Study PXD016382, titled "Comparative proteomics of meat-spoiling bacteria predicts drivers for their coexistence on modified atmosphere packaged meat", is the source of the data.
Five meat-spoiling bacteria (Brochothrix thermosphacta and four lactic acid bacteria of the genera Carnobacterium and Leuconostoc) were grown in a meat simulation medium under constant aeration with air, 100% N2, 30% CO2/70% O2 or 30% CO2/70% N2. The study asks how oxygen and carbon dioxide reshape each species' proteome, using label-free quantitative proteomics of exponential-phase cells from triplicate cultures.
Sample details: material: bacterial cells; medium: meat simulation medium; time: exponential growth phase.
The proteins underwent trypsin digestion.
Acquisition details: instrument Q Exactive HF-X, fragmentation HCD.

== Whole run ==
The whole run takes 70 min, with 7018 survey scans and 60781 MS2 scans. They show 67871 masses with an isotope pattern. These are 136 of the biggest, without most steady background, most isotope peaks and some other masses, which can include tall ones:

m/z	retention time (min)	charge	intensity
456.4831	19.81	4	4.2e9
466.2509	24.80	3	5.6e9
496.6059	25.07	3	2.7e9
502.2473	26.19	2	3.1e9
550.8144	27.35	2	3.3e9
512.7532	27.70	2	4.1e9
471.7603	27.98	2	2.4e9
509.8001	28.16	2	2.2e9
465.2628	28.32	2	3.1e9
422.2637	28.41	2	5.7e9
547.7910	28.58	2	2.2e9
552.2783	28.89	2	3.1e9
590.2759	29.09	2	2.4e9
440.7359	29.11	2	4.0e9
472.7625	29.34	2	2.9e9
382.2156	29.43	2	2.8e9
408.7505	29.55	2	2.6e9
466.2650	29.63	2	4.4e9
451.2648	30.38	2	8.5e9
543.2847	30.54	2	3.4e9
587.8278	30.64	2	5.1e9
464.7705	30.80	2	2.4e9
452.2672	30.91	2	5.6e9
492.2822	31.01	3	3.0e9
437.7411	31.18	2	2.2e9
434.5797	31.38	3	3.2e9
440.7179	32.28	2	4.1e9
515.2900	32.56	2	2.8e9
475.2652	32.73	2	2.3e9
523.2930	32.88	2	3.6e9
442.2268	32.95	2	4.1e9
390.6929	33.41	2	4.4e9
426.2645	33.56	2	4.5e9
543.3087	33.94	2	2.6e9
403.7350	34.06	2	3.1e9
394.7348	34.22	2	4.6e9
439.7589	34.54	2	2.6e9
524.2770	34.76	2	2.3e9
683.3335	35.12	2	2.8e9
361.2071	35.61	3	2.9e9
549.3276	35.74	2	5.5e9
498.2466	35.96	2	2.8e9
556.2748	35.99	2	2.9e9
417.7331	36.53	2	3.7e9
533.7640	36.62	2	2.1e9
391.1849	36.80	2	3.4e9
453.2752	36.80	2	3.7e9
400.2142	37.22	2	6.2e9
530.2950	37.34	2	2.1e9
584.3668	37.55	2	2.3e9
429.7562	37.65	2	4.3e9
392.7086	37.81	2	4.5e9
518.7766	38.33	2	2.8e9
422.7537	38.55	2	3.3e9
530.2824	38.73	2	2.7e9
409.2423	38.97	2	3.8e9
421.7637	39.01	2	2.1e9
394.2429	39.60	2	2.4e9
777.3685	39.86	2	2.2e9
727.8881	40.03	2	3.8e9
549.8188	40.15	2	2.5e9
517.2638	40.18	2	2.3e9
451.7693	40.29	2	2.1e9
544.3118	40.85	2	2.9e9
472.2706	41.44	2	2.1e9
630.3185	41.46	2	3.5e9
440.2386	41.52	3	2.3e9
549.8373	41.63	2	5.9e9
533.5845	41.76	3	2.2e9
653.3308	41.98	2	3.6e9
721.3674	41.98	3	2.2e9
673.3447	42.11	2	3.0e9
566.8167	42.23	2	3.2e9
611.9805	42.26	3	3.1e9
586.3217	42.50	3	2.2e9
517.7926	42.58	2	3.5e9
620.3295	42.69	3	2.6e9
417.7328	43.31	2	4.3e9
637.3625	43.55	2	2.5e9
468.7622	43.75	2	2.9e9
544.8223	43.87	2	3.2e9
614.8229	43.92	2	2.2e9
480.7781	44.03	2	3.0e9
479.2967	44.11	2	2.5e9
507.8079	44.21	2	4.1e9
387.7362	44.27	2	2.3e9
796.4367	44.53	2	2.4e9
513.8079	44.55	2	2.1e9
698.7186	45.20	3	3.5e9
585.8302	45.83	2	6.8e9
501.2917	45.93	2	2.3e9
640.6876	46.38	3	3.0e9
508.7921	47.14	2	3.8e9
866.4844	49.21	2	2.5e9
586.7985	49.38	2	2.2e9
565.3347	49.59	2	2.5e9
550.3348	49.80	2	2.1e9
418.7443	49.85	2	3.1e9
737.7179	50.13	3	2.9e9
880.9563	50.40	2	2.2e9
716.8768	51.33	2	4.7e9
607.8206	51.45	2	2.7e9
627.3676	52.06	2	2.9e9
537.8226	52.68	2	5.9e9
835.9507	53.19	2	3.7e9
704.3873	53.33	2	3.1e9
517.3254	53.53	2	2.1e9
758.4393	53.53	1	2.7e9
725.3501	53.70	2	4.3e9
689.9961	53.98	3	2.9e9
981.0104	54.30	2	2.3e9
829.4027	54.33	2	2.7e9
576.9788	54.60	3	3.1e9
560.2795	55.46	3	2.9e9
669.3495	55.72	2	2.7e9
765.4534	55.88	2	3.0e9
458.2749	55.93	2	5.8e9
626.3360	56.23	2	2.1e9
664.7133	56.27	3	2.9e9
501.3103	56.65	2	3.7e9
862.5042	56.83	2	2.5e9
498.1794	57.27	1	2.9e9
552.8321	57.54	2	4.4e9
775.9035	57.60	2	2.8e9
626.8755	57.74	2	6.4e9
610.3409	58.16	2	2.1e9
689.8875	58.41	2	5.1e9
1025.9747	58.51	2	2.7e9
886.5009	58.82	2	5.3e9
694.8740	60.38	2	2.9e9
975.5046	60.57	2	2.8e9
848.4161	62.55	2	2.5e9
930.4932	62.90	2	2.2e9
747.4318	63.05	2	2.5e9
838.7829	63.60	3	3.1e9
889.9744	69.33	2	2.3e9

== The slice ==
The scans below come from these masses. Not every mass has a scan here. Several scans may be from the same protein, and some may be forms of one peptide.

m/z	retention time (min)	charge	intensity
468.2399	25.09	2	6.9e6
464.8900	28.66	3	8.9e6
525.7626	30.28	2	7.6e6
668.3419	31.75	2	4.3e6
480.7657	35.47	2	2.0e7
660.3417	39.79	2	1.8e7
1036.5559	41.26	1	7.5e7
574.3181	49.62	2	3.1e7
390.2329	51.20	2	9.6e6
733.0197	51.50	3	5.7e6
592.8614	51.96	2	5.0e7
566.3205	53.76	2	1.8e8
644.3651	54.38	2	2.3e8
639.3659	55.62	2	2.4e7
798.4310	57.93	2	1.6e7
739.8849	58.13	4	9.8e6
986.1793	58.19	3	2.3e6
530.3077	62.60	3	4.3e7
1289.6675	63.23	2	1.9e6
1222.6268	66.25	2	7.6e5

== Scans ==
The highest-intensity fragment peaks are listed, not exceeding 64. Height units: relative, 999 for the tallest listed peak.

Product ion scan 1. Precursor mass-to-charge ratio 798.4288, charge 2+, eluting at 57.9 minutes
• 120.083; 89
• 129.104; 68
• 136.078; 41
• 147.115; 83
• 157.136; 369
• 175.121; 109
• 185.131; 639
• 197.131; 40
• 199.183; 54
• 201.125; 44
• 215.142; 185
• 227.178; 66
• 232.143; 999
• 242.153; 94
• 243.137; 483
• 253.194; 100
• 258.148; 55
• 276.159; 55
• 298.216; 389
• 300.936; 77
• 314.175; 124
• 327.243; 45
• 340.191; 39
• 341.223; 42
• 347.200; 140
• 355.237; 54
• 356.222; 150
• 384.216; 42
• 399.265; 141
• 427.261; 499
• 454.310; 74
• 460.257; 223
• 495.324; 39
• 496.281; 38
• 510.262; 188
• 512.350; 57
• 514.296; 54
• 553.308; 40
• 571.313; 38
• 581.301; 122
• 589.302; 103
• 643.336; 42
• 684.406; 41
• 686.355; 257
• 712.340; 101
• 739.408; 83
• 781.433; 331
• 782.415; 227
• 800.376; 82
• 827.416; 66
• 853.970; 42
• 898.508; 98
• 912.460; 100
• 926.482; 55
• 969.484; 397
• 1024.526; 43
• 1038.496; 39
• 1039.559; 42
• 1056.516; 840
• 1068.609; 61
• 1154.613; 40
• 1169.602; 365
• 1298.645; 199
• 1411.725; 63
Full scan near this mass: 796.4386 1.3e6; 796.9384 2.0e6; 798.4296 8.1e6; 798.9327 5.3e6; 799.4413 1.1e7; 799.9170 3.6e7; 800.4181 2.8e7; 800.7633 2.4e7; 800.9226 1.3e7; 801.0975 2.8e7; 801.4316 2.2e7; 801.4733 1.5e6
Assignments:
- 147.115: y1 +K
- 276.159: y2 +E
- 347.200: y3 +A
- 510.262: y4 +Y
- 581.301: y5 +A
- 712.340: y6 +M
- 912.460: y8 +LS
- 969.484: y9 +G
- 1056.516: y10 +S
- 1169.602: y11 +I
- 1298.645: y12 +E
- 1411.725: y13 +L
- 185.131: b2 +AL
- 298.216: b3 +L
- 427.261: b4 +E
- 684.406: b7 +ISG
- 129.104: y1-H2O
- 258.148: y2-H2O
- 1038.496: y10-H2O
- 157.136: a2
- 399.265: a4
- 199.183: int(LL-CO)
- 201.125: int(IS)
- 215.142: int(LE-CO)
- 227.178: int(LL)
- 243.137: int(LE)
- 356.222: int(LLE)
- 136.078: immonium Y
Candidates:
1. ALLEISGLSMAYAEK [0.99]

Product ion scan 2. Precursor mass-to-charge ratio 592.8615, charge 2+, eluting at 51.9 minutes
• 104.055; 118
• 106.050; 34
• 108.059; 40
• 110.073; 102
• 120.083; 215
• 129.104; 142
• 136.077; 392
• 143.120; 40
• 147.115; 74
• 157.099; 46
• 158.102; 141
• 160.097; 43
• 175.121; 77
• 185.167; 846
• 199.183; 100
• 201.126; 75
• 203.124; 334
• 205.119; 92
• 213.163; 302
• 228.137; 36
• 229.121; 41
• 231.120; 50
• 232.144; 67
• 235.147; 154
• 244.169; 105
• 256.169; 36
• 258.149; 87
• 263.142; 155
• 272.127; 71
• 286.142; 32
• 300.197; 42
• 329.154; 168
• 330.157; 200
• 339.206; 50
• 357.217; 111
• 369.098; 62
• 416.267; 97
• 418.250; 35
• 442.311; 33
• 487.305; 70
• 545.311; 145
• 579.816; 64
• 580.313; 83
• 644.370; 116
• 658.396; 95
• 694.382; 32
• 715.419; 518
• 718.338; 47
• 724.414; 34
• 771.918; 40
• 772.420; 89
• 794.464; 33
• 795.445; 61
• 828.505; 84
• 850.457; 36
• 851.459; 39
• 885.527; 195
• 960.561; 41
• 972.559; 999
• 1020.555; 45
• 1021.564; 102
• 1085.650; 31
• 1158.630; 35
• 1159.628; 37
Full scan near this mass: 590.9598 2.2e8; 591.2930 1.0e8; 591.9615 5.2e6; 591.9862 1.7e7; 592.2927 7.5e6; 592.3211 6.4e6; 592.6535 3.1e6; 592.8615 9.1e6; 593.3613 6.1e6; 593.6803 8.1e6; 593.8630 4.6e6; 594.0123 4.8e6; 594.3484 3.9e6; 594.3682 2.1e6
Assignments:
- 175.121: y1 +R
- 232.144: y2 +G
- 416.267: y4 +AI
- 545.311: y5 +E
- 658.396: y6 +L
- 715.419: y7 +G
- 828.505: y8 +L
- 885.527: y9 +G
- 972.559: y10 +S
- 1085.650: y11 +I
- 213.163: b2 +VI
- 300.197: b3 +S
- 357.217: b4 +G
- 339.206: b4-H2O
- 185.167: a2
- 201.126: int(IS)
- 228.137: int(GLG)
- 258.149: int(ISG)
Candidates:
1. VISGLGLEAIGR [0.99]

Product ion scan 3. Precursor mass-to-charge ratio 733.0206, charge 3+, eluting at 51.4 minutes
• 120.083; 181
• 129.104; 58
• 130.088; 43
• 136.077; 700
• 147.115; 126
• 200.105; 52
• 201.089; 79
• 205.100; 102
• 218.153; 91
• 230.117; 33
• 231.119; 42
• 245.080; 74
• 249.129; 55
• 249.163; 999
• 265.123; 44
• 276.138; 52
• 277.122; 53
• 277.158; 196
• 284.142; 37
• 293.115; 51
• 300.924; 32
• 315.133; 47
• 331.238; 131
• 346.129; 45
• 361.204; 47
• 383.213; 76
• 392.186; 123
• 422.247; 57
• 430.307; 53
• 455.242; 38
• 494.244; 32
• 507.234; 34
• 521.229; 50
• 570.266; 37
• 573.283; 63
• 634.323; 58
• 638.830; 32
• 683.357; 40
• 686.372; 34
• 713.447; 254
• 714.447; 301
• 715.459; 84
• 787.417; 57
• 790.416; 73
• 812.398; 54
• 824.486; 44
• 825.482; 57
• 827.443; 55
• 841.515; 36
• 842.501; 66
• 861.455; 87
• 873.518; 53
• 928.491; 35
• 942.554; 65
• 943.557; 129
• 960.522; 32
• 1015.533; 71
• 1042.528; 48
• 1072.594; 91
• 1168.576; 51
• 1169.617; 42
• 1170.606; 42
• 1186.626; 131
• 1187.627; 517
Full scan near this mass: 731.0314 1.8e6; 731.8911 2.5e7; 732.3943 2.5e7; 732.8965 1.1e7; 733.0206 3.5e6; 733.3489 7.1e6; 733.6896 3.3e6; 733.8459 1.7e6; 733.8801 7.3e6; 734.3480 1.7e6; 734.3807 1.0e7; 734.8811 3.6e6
Assignments:
- 147.115: y1 +K
- 455.242: y4 +GHN
- 570.266: y5 +D
- 683.357: y6 +I
- 812.398: y7 +E
- 1168.576: y10 +ENI
- 634.323: y11^2+ +V
- 205.100: b2 +FG
- 276.138: b3 +A
- 129.104: y1-H2O
- 130.088: y1-NH3
- 277.122: y5-NH3^2+
- 120.083: immonium F
- 136.077: immonium Y
Candidates:
1. FGAEYGFGTVENIEIDGHNK [0.90]
Probable co-eluting peptide: YIDETQPWVLAK (2+), giving y2 218.153, b2 277.158, y3 331.238, b3 392.186, y4 430.307, b4 521.229, y6 713.447, y8 942.554, y10 1186.626

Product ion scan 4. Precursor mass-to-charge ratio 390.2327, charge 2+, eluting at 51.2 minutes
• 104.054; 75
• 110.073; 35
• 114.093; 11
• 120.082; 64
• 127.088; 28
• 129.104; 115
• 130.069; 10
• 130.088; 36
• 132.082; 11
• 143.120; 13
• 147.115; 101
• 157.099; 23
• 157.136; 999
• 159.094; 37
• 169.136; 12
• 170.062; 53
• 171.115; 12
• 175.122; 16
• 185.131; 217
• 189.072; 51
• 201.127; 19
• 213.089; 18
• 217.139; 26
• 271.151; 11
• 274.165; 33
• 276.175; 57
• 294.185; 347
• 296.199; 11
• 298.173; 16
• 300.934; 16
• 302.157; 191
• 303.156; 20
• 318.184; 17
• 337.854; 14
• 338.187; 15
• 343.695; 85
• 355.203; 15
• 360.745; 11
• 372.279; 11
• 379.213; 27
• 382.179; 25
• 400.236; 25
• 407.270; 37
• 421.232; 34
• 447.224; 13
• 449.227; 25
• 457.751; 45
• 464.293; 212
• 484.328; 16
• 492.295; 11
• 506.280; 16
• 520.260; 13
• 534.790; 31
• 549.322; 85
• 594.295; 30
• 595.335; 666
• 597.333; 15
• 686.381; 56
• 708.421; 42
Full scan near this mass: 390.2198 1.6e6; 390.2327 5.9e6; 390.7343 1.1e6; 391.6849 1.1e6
Assignments:
- 147.115: y1 +K
- 294.185: y2 +F
- 407.270: y3 +I
- 464.293: y4 +G
- 595.335: y5 +M
- 298.173: y5^2+
- 708.421: y6 +I
- 185.131: b2 +AI
- 129.104: y1-H2O
- 130.088: y1-NH3
- 276.175: y2-H2O
- 157.136: a2
- 143.120: int(GI-CO)
- 171.115: int(GI)
- 189.072: int(MG)
- 302.157: int(IMG)
- 318.184: int(GIF)
- 449.227: int(MGIF)
- 104.054: immonium M
- 120.082: immonium F
Candidates:
1. AIMGIFK [0.99]

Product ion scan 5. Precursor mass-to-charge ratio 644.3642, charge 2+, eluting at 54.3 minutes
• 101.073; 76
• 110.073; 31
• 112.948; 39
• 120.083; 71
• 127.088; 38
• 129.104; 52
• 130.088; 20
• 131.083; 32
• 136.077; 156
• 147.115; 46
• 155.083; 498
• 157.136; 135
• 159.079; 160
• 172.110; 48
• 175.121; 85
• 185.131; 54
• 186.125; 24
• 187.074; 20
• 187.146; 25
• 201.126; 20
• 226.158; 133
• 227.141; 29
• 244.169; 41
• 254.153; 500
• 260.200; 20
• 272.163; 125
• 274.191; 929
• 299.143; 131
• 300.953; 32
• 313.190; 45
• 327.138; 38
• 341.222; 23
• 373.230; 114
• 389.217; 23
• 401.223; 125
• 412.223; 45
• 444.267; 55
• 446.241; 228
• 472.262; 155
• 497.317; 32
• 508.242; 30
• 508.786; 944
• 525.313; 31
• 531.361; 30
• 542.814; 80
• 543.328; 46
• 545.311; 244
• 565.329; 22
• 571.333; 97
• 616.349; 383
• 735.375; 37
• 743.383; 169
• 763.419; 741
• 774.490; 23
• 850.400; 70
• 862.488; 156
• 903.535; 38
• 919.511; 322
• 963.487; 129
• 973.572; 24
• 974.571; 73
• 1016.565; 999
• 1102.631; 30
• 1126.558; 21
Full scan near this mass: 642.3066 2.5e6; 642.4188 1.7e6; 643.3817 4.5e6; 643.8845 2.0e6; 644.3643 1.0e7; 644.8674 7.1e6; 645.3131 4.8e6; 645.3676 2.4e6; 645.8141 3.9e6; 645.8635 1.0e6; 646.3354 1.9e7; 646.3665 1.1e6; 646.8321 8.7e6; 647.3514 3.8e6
Assignments:
- 175.121: y1 +R
- 274.191: y2 +V
- 389.217: y3 +D
- 446.241: y4 +G
- 545.311: y5 +V
- 616.349: y6 +A
- 763.419: y7 +F
- 862.488: y8 +V
- 919.511: y9 +G
- 1016.565: y10 +P
- 508.786: y10^2+
- 565.329: y11^2+ +I
- 159.079: b2 +TG
- 272.163: b3 +I
- 525.313: b6 +PGV
- 254.153: b3-H2O
- 131.083: a2
- 244.169: a3
- 497.317: a6
- 127.088: int(PG-CO)
- 155.083: int(PG)
- 401.223: int(PGVF)
- 472.262: int(PGVFA)
- 571.333: int(PGVFAV)
- 120.083: immonium F
Candidates:
1. TGIPGVFAVGDVR [0.99]
Probable co-eluting peptide: YYLDNLMMAR (2+), giving b2 327.138, y4 508.242, y6 735.375, y7 850.400, y8 963.487, y9 1126.558

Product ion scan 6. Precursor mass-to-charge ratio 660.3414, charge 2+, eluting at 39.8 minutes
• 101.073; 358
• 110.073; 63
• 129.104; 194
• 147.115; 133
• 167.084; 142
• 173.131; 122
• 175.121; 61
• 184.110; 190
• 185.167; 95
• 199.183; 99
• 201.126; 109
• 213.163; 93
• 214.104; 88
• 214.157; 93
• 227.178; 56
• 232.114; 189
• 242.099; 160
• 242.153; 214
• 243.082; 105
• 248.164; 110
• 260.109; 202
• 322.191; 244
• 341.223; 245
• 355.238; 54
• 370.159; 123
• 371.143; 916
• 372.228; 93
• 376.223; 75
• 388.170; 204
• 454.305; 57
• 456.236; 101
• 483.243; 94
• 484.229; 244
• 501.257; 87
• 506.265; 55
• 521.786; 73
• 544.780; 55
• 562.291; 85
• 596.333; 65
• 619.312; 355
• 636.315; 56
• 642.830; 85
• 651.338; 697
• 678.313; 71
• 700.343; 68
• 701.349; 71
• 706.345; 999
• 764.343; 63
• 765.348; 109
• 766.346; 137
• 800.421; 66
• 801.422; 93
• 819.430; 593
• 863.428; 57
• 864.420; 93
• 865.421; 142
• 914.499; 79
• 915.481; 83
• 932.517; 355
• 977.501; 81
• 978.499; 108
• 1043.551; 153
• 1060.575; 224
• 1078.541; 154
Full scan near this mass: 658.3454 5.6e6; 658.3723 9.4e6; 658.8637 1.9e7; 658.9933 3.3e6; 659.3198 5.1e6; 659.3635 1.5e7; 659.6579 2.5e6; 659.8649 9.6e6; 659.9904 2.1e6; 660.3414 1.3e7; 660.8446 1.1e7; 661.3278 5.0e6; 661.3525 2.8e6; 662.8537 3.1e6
Assignments:
- 147.115: y1 +K
- 248.164: y2 +T
- 376.223: y3 +Q
- 562.291: y5 +GE
- 619.312: y6 +G
- 706.345: y7 +S
- 819.430: y8 +L
- 932.517: y9 +L
- 1060.575: y10 +Q
- 260.109: b2 +QM
- 388.170: b3 +Q
- 501.257: b4 +L
- 129.104: y1-H2O
- 801.422: y8-H2O
- 914.499: y9-H2O
- 915.481: y9-NH3
- 1043.551: y10-NH3
- 521.786: y10-H2O^2+
- 242.099: b2-H2O
- 243.082: b2-NH3
- 370.159: b3-H2O
- 371.143: b3-NH3
- 483.243: b4-H2O
- 484.229: b4-NH3
- 596.333: b5-H2O
- 101.073: a1
- 232.114: a2
- 651.338: prec-H2O^2+
- 173.131: int(LS-CO)
- 199.183: int(LL-CO)
- 201.126: int(LS)
- 214.157: int(QL-CO)
- 227.178: int(LL)
- 242.153: int(QL)
- 355.238: int(QLL)
Candidates:
1. QMQLLSGGEQTK [0.99]

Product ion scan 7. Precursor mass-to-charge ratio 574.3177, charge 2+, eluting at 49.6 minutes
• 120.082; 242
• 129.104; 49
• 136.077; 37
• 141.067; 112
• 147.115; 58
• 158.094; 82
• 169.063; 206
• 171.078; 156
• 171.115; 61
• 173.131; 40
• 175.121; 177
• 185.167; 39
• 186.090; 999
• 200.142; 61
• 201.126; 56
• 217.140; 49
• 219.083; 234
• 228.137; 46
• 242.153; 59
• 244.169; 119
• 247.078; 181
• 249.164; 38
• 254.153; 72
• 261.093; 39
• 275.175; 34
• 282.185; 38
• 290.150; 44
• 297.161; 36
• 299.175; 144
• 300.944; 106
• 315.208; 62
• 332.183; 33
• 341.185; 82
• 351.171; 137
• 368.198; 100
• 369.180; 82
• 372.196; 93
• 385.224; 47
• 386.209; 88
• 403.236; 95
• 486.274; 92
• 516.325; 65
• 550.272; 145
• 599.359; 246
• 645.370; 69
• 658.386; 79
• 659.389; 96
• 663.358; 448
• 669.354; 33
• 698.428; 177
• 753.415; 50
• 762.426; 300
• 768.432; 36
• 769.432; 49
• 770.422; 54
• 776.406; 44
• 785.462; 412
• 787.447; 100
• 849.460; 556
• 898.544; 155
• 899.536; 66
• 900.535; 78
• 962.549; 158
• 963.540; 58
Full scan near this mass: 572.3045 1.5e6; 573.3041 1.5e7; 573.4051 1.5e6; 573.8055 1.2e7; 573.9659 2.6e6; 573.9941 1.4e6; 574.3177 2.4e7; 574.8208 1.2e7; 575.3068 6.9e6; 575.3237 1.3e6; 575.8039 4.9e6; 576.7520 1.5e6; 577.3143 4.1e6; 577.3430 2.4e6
Assignments:
- 175.121: y1 +R
- 290.150: y2 +D
- 403.236: y3 +L
- 550.272: y4 +M[Oxidation]
- 663.358: y5 +L
- 332.183: y5^2+
- 762.426: y6 +V
- 849.460: y7 +S
- 962.549: y8 +L
- 186.090: b2 +AN
- 299.175: b3 +L
- 386.209: b4 +S
- 385.224: y3-H2O
- 486.274: y4-CH4SO
- 599.359: y5-CH4SO
- 698.428: y6-CH4SO
- 785.462: y7-CH4SO
- 898.544: y8-CH4SO
- 169.063: b2-NH3
- 368.198: b4-H2O
- 369.180: b4-NH3
- 158.094: a2
- 173.131: int(LS-CO)
- 200.142: int(NL-CO)
- 201.126: int(LS)
- 228.137: int(NL)
Candidates:
1. ANLSVLM[Oxidation]LDR [0.99]

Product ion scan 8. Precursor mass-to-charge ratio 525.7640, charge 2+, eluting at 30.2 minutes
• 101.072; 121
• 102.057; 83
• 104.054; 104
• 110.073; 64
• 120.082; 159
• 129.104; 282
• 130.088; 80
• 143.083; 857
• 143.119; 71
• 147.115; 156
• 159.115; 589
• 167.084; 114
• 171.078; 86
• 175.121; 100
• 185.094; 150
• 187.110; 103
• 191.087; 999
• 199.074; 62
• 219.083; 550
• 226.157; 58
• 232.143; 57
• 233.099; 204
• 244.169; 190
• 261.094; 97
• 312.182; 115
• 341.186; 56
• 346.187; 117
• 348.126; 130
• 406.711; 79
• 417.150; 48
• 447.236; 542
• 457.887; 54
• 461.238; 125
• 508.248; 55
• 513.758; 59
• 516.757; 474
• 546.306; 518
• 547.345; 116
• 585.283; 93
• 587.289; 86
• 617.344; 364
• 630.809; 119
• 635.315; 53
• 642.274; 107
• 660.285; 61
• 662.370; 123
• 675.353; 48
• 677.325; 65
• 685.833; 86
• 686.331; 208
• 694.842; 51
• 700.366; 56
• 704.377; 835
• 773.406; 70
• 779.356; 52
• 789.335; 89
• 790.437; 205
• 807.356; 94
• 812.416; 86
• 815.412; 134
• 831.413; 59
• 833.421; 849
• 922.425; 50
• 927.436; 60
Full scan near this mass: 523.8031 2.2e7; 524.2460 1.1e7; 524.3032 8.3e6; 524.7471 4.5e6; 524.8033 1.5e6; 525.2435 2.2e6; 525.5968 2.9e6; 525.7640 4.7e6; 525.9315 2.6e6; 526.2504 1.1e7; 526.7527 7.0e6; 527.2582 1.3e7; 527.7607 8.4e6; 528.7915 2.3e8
Assignments:
- 147.115: y1 +K
- 244.169: y2 +P
- 547.345: y4 +RF
- 662.370: y5 +D
- 790.437: y6 +Q
- 461.238: y7^2+ +M
- 261.094: b2 +EM
- 660.285: b5 +QDR
- 807.356: b6 +F
- 129.104: y1-H2O
- 130.088: y1-NH3
- 226.157: y2-H2O
- 773.406: y6-NH3
- 642.274: b5-H2O
- 102.057: a1
- 233.099: a2
- 779.356: a6
- 516.757: prec-H2O^2+
- 101.072: immonium Q
- 104.054: immonium M
- 120.082: immonium F
Candidates:
1. EMQDRFPK [0.99]
Probable co-eluting peptide: SMESAVTNGR (2+), giving y1 175.121, b2 219.083, y2 232.143, y3 346.187, b3 348.126, y4 447.236, y5 546.306, y6 617.344, y7 704.377, y8 833.421

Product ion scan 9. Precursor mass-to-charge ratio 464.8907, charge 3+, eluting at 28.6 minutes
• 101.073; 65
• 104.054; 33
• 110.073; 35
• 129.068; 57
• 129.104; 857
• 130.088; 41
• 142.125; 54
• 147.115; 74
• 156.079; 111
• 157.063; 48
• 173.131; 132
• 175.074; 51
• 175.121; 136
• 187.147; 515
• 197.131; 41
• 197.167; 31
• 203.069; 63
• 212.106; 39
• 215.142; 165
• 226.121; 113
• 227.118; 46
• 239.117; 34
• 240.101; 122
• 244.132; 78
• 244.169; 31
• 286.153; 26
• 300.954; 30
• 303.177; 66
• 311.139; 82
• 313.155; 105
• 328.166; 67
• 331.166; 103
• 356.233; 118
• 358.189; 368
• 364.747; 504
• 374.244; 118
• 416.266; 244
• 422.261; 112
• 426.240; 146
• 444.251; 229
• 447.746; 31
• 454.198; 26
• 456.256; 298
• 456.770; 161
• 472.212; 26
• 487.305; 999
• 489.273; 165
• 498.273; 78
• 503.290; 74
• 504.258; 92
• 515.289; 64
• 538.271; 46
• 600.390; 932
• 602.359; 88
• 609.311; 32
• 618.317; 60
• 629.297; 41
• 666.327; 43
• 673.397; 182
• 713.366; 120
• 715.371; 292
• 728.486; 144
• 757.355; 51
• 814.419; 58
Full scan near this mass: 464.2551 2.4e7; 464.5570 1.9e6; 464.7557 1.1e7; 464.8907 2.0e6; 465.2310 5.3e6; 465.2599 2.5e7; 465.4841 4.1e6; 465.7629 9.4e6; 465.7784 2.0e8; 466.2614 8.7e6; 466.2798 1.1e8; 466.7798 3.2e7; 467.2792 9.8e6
Assignments:
- 175.121: y1 +R
- 303.177: y2 +Q
- 504.258: y5 +SGG
- 331.166: y9^3+
- 629.297: b5
- 757.355: b6 +Q
- 286.153: y2-NH3
- 101.073: immonium Q
- 104.054: immonium M
Candidates:
1. DRELDQMSGGQR at M+1 [0.65]

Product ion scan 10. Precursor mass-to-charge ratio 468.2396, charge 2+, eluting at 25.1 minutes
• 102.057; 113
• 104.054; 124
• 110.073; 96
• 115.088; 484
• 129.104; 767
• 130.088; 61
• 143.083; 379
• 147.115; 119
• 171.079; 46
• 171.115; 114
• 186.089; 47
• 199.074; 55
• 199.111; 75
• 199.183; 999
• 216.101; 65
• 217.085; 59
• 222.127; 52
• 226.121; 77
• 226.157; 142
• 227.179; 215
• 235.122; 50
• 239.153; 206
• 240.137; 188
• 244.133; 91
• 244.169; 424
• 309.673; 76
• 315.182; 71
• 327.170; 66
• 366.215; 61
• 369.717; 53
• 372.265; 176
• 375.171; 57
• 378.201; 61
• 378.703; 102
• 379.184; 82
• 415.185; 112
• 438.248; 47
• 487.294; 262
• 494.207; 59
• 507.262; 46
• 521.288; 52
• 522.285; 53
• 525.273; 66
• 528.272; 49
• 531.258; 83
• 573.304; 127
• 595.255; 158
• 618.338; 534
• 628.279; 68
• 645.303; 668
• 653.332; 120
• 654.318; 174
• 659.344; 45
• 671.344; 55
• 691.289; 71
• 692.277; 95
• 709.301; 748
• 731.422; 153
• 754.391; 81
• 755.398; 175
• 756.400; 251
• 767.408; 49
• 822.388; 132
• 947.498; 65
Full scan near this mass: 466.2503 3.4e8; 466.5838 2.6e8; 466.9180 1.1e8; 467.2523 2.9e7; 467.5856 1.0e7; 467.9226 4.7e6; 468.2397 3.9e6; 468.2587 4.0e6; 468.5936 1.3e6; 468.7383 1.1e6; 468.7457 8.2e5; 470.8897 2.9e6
Assignments:
- 379.184: y3 +M[Oxidation]GR
- 494.207: y4 +D
- 595.255: y5 +T
- 709.301: y6 +N
- 822.388: y7 +I
- 227.179: b2 +II
- 315.182: y3-CH4SO
- 531.258: y5-CH4SO
- 645.303: y6-CH4SO
- 691.289: y6-H2O
- 692.277: y6-NH3
- 199.183: a2
- 104.054: immonium M
Candidates:
1. IINTDM[Oxidation]GR [0.99]
Probable co-eluting peptide: QKPTSEIMDKPK (3+), giving y1 147.115, y2 244.169, y3 372.265, y4 487.294, y5 618.338, b6 671.344, y6 731.422, y8 947.498

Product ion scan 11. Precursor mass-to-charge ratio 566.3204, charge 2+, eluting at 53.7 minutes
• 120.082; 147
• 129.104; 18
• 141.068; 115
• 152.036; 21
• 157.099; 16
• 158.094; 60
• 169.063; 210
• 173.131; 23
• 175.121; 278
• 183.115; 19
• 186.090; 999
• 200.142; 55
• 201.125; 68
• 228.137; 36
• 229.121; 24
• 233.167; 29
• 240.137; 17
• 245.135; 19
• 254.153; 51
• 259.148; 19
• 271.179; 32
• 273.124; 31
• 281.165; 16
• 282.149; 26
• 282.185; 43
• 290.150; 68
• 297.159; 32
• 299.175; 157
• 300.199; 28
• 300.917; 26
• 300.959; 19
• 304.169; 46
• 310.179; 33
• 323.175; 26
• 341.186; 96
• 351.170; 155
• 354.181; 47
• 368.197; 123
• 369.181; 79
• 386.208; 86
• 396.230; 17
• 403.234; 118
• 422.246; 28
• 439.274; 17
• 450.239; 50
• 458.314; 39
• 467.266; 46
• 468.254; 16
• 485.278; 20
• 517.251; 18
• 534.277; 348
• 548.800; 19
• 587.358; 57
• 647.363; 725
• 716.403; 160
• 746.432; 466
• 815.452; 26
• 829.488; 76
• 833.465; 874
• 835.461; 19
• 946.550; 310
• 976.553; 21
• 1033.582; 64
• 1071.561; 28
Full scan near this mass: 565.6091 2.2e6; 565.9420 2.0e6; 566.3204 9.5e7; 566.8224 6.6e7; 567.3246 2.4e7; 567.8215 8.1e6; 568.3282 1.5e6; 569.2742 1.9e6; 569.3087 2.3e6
Compared with scan 7, this peptide measures about 15.99 Da lighter. Shared peaks include scan 7's b2, b3, b4, y1, y2 and y3. Shifted by that mass: scan 7's y4 to 534.277, y5 to 647.363, y6 to 746.432, y7 to 833.465, y8 to 946.550.
Assignments:
- 175.121: y1 +R
- 290.150: y2 +D
- 403.234: y3 +L
- 534.277: y4 +M
- 647.363: y5 +L
- 746.432: y6 +V
- 833.465: y7 +S
- 946.550: y8 +L
- 186.090: b2 +AN
- 299.175: b3 +L
- 386.208: b4 +S
- 485.278: b5 +V
- 273.124: y2-NH3
- 517.251: y4-NH3
- 815.452: y7-H2O
- 169.063: b2-NH3
- 281.165: b3-H2O
- 282.149: b3-NH3
- 368.197: b4-H2O
- 369.181: b4-NH3
- 467.266: b5-H2O
- 468.254: b5-NH3
- 158.094: a2
- 271.179: a3
- 173.131: int(LS-CO)
- 183.115: int(LS-H2O)
- 200.142: int(NL-CO)
- 201.125: int(LS)
- 228.137: int(NL)
- 229.121: int(LD)
- 245.135: int(LM)
Candidates:
1. ANLSVLMLDR [0.99]
Probable co-eluting peptide: VGFIEEGILR (2+), giving b2 157.099, b3 304.169, y4 458.314, y5 587.358, y6 716.403, y7 829.488, y8 976.553, y9 1033.582

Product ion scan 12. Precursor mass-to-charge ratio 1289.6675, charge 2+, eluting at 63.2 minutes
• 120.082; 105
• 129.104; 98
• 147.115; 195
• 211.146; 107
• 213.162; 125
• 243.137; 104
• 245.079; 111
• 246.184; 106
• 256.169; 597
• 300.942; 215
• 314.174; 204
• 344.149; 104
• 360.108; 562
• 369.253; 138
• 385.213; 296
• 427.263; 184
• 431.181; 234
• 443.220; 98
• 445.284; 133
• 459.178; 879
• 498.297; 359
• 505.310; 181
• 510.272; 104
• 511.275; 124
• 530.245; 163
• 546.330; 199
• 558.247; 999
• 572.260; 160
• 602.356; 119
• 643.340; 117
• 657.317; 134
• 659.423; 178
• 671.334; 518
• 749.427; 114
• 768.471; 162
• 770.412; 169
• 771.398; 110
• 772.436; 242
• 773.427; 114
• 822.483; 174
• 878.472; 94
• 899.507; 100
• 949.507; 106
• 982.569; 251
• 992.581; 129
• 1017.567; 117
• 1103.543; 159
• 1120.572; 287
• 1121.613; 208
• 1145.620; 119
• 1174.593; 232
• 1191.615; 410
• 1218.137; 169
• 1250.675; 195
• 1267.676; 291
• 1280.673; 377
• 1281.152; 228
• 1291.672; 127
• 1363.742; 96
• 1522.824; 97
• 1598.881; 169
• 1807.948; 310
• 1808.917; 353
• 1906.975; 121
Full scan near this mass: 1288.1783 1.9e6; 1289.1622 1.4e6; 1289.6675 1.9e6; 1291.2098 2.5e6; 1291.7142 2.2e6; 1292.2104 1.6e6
Assignments:
- 147.115: y1 +K
- 445.284: y4 +NIA
- 546.330: y5 +T
- 659.423: y6 +L
- 822.483: y7 +Y
- 992.581: y9 +GL
- 1121.613: y10 +E
- 1250.675: y11 +E
- 1363.742: y12 +I
- 1807.948: y18
- 1906.975: y19 +V
- 245.079: b2 +DE
- 360.108: b3 +D
- 459.178: b4 +V
- 558.247: b5 +V
- 671.334: b6 +I
- 770.412: b7 +V
- 129.104: y1-H2O
- 431.181: a4
- 643.340: a6
- 1280.673: prec-NH3^2+
- 314.174: int(DVV)
- 344.149: int(EDV)
- 369.253: int(VIVG)
- 427.263: int(DVVI)
- 443.220: int(EDVV)
Candidates:
1. DEDVVIVGGGDSAIEEGLYLTNIAK at M+1 [0.99]

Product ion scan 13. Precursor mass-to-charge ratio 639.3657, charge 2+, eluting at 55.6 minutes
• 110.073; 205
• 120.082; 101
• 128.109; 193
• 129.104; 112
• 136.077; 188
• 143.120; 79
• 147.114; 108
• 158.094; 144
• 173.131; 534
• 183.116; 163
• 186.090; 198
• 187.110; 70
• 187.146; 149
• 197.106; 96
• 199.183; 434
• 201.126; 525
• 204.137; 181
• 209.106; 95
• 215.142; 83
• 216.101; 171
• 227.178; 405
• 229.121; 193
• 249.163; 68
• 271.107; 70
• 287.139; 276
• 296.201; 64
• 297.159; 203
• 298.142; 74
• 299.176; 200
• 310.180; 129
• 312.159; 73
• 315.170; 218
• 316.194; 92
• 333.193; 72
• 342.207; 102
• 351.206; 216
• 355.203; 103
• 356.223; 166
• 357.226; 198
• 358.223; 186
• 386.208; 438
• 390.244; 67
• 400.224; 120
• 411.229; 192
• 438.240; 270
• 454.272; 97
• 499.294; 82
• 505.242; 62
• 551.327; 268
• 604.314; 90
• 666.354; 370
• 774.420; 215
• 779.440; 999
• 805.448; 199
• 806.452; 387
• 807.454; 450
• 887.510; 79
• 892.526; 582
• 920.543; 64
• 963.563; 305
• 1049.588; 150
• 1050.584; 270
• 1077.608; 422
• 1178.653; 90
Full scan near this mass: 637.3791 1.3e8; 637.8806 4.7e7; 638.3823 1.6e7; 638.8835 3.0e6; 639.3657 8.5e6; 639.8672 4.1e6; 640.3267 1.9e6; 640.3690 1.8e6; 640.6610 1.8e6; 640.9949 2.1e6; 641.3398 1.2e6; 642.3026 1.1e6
Assignments:
- 147.114: y1 +K
- 204.137: y2 +G
- 351.206: y3 +F
- 438.240: y4 +S
- 551.327: y5 +L
- 666.354: y6 +D
- 779.440: y7 +I
- 892.526: y8 +I
- 963.563: y9 +A
- 1077.608: y10 +N
- 1178.653: y11 +T
- 201.126: b2 +VT
- 315.170: b3 +N
- 386.208: b4 +A
- 499.294: b5 +I
- 129.104: y1-H2O
- 187.110: y2-NH3
- 183.116: b2-H2O
- 297.159: b3-H2O
- 298.142: b3-NH3
- 173.131: a2
- 158.094: int(NA-CO)
- 186.090: int(NA)
- 216.101: int(TN)
- 229.121: int(ID)
- 287.139: int(TNA)
- 299.176: int(NAI)
- 342.207: int(IID)
- 400.224: int(TNAI)
- 120.082: immonium F
Candidates:
1. VTNAIIDLSFGK [0.99]
Probable co-eluting peptide: LLYIGIVGDTGR (2+), giving b2 227.178, y3 333.193, b3 390.244, y5 505.242, y6 604.314, y8 774.420, y9 887.510

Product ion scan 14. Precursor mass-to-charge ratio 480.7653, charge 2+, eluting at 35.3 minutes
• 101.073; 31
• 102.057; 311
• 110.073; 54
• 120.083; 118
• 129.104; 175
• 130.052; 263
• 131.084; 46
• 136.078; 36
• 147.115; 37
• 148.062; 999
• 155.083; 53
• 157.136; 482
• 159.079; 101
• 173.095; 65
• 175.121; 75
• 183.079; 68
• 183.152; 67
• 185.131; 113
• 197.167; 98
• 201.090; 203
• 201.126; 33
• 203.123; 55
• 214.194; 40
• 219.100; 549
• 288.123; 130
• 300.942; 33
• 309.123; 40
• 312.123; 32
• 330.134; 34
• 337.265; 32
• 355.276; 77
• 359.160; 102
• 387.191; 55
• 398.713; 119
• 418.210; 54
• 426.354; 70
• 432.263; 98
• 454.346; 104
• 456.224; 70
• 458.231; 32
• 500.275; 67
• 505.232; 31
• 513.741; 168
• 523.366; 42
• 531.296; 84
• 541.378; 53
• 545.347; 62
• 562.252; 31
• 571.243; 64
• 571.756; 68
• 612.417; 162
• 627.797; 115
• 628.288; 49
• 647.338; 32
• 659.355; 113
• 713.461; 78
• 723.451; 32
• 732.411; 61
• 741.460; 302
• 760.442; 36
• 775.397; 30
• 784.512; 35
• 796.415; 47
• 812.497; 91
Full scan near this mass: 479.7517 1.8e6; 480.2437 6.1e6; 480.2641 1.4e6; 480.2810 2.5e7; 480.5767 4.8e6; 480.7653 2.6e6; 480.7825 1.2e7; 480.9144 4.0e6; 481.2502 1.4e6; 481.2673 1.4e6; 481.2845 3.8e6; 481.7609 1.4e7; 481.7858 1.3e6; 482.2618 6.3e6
Assignments:
- 175.121: y1 +R
- 432.263: y4 +GLS
- 545.347: y5 +L
- 760.442: y8 +GSA
- 201.090: b2 +EA
- 183.079: b2-H2O
- 102.057: a1
- 173.095: a2
Candidates:
1. EAGSALGLSR [0.90]

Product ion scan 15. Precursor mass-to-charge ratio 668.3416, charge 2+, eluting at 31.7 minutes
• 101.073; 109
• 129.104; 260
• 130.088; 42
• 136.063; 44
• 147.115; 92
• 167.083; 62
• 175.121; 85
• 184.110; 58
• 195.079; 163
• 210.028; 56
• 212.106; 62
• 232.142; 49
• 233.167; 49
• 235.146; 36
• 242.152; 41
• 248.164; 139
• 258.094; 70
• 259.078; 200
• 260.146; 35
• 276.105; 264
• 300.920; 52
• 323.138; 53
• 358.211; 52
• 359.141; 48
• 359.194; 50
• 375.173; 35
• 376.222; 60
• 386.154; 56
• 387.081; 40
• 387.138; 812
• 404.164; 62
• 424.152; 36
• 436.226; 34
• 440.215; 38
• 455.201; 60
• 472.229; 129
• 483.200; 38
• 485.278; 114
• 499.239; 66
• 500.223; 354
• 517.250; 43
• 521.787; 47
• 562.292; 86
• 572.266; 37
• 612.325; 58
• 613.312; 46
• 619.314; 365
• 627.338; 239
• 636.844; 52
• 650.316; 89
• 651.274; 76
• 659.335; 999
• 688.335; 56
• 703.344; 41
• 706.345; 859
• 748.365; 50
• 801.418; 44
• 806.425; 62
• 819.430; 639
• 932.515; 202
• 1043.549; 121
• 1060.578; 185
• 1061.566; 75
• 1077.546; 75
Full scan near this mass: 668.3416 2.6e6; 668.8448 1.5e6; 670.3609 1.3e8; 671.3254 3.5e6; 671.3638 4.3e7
Compared with scan 6, this peptide measures about 16.00 Da heavier. The peaks in common include that scan's y2, y3, y5, y6, y7, y8, y9 and y10. Moved by the same mass: that scan's b2 to 276.105, b3 to 404.164, b4 to 517.250.
Assignments:
- 147.115: y1 +K
- 248.164: y2 +T
- 376.222: y3 +Q
- 562.292: y5 +GE
- 619.314: y6 +G
- 706.345: y7 +S
- 819.430: y8 +L
- 932.515: y9 +L
- 1060.578: y10 +Q
- 276.105: b2 +QM[Oxidation]
- 404.164: b3 +Q
- 517.250: b4 +L
- 129.104: y1-H2O
- 130.088: y1-NH3
- 358.211: y3-H2O
- 359.194: y3-NH3
- 688.335: y7-H2O
- 801.418: y8-H2O
- 1043.549: y10-NH3
- 521.787: y10-H2O^2+
- 212.106: b2-CH4SO
- 258.094: b2-H2O
- 259.078: b2-NH3
- 386.154: b3-H2O
- 387.138: b3-NH3
- 499.239: b4-H2O
- 500.223: b4-NH3
- 612.325: b5-H2O
- 613.312: b5-NH3
- 101.073: a1
- 659.335: prec-H2O^2+
- 242.152: int(QL)
Candidates:
1. QM[Oxidation]QLLSGGEQTK [0.99]

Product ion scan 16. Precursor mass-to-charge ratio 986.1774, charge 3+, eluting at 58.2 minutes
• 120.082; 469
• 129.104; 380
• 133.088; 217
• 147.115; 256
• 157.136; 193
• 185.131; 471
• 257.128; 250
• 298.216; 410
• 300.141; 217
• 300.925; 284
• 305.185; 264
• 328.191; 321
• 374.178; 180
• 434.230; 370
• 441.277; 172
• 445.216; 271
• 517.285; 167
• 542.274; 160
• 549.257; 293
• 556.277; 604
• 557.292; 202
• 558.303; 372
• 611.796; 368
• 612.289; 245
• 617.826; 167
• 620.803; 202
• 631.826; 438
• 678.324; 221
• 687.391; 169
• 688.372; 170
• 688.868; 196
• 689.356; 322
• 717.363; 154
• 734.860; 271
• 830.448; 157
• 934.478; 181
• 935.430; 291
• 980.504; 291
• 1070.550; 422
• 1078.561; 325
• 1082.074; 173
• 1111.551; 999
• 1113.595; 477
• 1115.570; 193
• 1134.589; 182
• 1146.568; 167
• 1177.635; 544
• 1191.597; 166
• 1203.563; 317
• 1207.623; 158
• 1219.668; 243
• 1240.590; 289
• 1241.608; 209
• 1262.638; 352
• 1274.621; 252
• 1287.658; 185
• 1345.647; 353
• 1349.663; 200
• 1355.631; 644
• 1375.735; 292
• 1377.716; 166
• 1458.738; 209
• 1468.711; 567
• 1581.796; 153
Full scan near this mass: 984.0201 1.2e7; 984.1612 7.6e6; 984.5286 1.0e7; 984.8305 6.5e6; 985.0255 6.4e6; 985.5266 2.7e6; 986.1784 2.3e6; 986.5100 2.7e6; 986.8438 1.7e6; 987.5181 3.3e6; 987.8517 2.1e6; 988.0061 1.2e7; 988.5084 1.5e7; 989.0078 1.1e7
Assignments:
- 147.115: y1 +K
- 305.185: y3 +GT
- 434.230: y4 +E
- 549.257: y5 +D
- 1111.551: y10
- 556.277: y10^2+
- 1240.590: y11 +E
- 620.803: y11^2+
- 1355.631: y12 +D
- 678.324: y12^2+
- 1468.711: y13 +L
- 734.860: y13^2+
- 1581.796: y14 +I
- 1070.550: y19^2+
- 1134.589: y20^2+ +K
- 185.131: b2 +LA
- 298.216: b3 +I
- 558.303: b5 +ME
- 689.356: b6 +M
- 1115.570: b10
- 1262.638: b11 +F
- 631.826: b11^2+
- 1375.735: b12 +L
- 688.372: b12^2+
- 129.104: y1-H2O
- 611.796: y11-H2O^2+
- 612.289: y11-NH3^2+
- 1191.597: y21-NH3^2+
- 157.136: a2
- 980.504: prec-NH3^3+
- 374.178: int(IME)
- 445.216: int(AIME)
- 120.082: immonium F
- 688.868: b12^2+ isotope
Candidates:
1. LAIMEMKPSNFLILDEPTNHLDEGTK [0.99]

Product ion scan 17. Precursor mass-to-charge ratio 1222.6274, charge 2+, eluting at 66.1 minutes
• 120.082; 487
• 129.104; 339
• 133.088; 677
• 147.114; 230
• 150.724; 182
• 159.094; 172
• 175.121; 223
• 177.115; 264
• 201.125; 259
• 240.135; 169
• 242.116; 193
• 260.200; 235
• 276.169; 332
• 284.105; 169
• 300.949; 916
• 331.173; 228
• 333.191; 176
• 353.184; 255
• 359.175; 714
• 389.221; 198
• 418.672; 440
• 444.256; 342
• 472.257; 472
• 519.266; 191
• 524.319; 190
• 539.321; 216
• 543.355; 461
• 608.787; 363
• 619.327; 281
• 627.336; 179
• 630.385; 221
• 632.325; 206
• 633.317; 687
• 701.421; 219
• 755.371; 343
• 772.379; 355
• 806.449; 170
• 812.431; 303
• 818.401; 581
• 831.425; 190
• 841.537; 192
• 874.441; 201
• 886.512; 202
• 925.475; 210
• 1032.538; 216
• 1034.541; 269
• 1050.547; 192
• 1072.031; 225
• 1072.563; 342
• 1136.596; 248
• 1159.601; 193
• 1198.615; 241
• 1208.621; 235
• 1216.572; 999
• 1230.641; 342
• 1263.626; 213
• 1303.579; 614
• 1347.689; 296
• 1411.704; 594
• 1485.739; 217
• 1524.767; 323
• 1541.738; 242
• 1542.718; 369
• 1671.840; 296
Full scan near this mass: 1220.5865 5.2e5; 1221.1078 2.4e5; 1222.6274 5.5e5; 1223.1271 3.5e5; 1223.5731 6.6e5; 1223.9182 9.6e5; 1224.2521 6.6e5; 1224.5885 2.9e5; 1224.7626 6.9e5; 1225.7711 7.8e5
Assignments:
- 147.114: y1 +K
- 260.200: y2 +I
- 543.355: y5 +PSV
- 630.385: y6 +S
- 701.421: y7 +A
- 886.512: y9 +GQ
- 1136.596: y11 +SY
- 1411.704: y14 +GM[Oxidation]A
- 1524.767: y15 +I
- 1671.840: y16 +F
- 1072.031: y20^2+
- 772.379: b6
- 1032.538: b8 +FI
- 129.104: y1-H2O
- 1347.689: y14-CH4SO
- 284.105: b2-NH3
- 359.175: int(NPF)
- 472.257: int(PFNI)
- 619.327: int(PFNIF)
- 120.082: immonium F
- 159.094: immonium W
Candidates:
1. WNPFNIFIGM[Oxidation]ASYGQASPSVIK at M+1 [0.99]

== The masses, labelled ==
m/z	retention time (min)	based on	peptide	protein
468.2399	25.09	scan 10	IINTDM[Oxidation]GR	trxB
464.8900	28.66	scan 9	DRELDQMSGGQR at M+1 (uncertain)	ABC-F family ATP-binding cassette domain-containing protein (A0AB35FZI7), if the peptide is right
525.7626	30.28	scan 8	EMQDRFPK	ABC-F family ATP-binding cassette domain-containing protein (A0AB35FZI7)
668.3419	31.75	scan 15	QM[Oxidation]QLLSGGEQTK	ABC-F family ATP-binding cassette domain-containing protein (A0AB35FZI7)
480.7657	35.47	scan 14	EAGSALGLSR	pstA
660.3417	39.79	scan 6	QMQLLSGGEQTK	ABC-F family ATP-binding cassette domain-containing protein (A0AB35FZI7)
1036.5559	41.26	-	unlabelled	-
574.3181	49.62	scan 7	ANLSVLM[Oxidation]LDR	trxB
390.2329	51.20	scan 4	AIMGIFK	ABC transporter permease subunit (A0AB35FZB8)
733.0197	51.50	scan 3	FGAEYGFGTVENIEIDGHNK	trxB
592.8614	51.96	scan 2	VISGLGLEAIGR	ABC-F family ATP-binding cassette domain-containing protein (A0AB35FZI7)
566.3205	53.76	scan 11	ANLSVLMLDR	trxB
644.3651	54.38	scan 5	TGIPGVFAVGDVR	trxB
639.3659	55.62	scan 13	VTNAIIDLSFGK	ABC-F family ATP-binding cassette domain-containing protein (A0AB35FZI7)
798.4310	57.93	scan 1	ALLEISGLSMAYAEK	ABC-F family ATP-binding cassette domain-containing protein (A0AB35FZI7)
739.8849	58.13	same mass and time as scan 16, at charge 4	LAIMEMKPSNFLILDEPTNHLDEGTK	ABC-F family ATP-binding cassette domain-containing protein (A0AB35FZI7)
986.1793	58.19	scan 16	LAIMEMKPSNFLILDEPTNHLDEGTK	ABC-F family ATP-binding cassette domain-containing protein (A0AB35FZI7)
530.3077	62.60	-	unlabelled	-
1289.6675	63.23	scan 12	DEDVVIVGGGDSAIEEGLYLTNIAK at M+1	trxB
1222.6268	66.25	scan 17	WNPFNIFIGM[Oxidation]ASYGQASPSVIK at M+1	ABC transporter permease subunit (A0AB35FZB8)

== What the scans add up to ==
- Scans 1, 2, 6, 8, 13, 15 and 16: 6 peptides of ABC-F family ATP-binding cassette domain-containing protein (KII88_05320, A0AB35FZI7). These scans cover residues 2-16, 142-153, 222-233, 405-412, 435-446 and 449-474 of its 518 residues. Scan 9 may belong here too.
- Scans 3, 5, 7, 10, 11 and 12: 5 peptides of Thioredoxin reductase (trxB, A0A9Q3XTT5). These scans cover residues 28-37, 75-102, 145-169 and 268-280 of its 317 residues.
- Scans 4 and 17: 2 peptides of ABC transporter permease subunit (KII88_05015, A0AB35FZB8). These scans cover residues 31-37 and 200-221 of its 255 residues.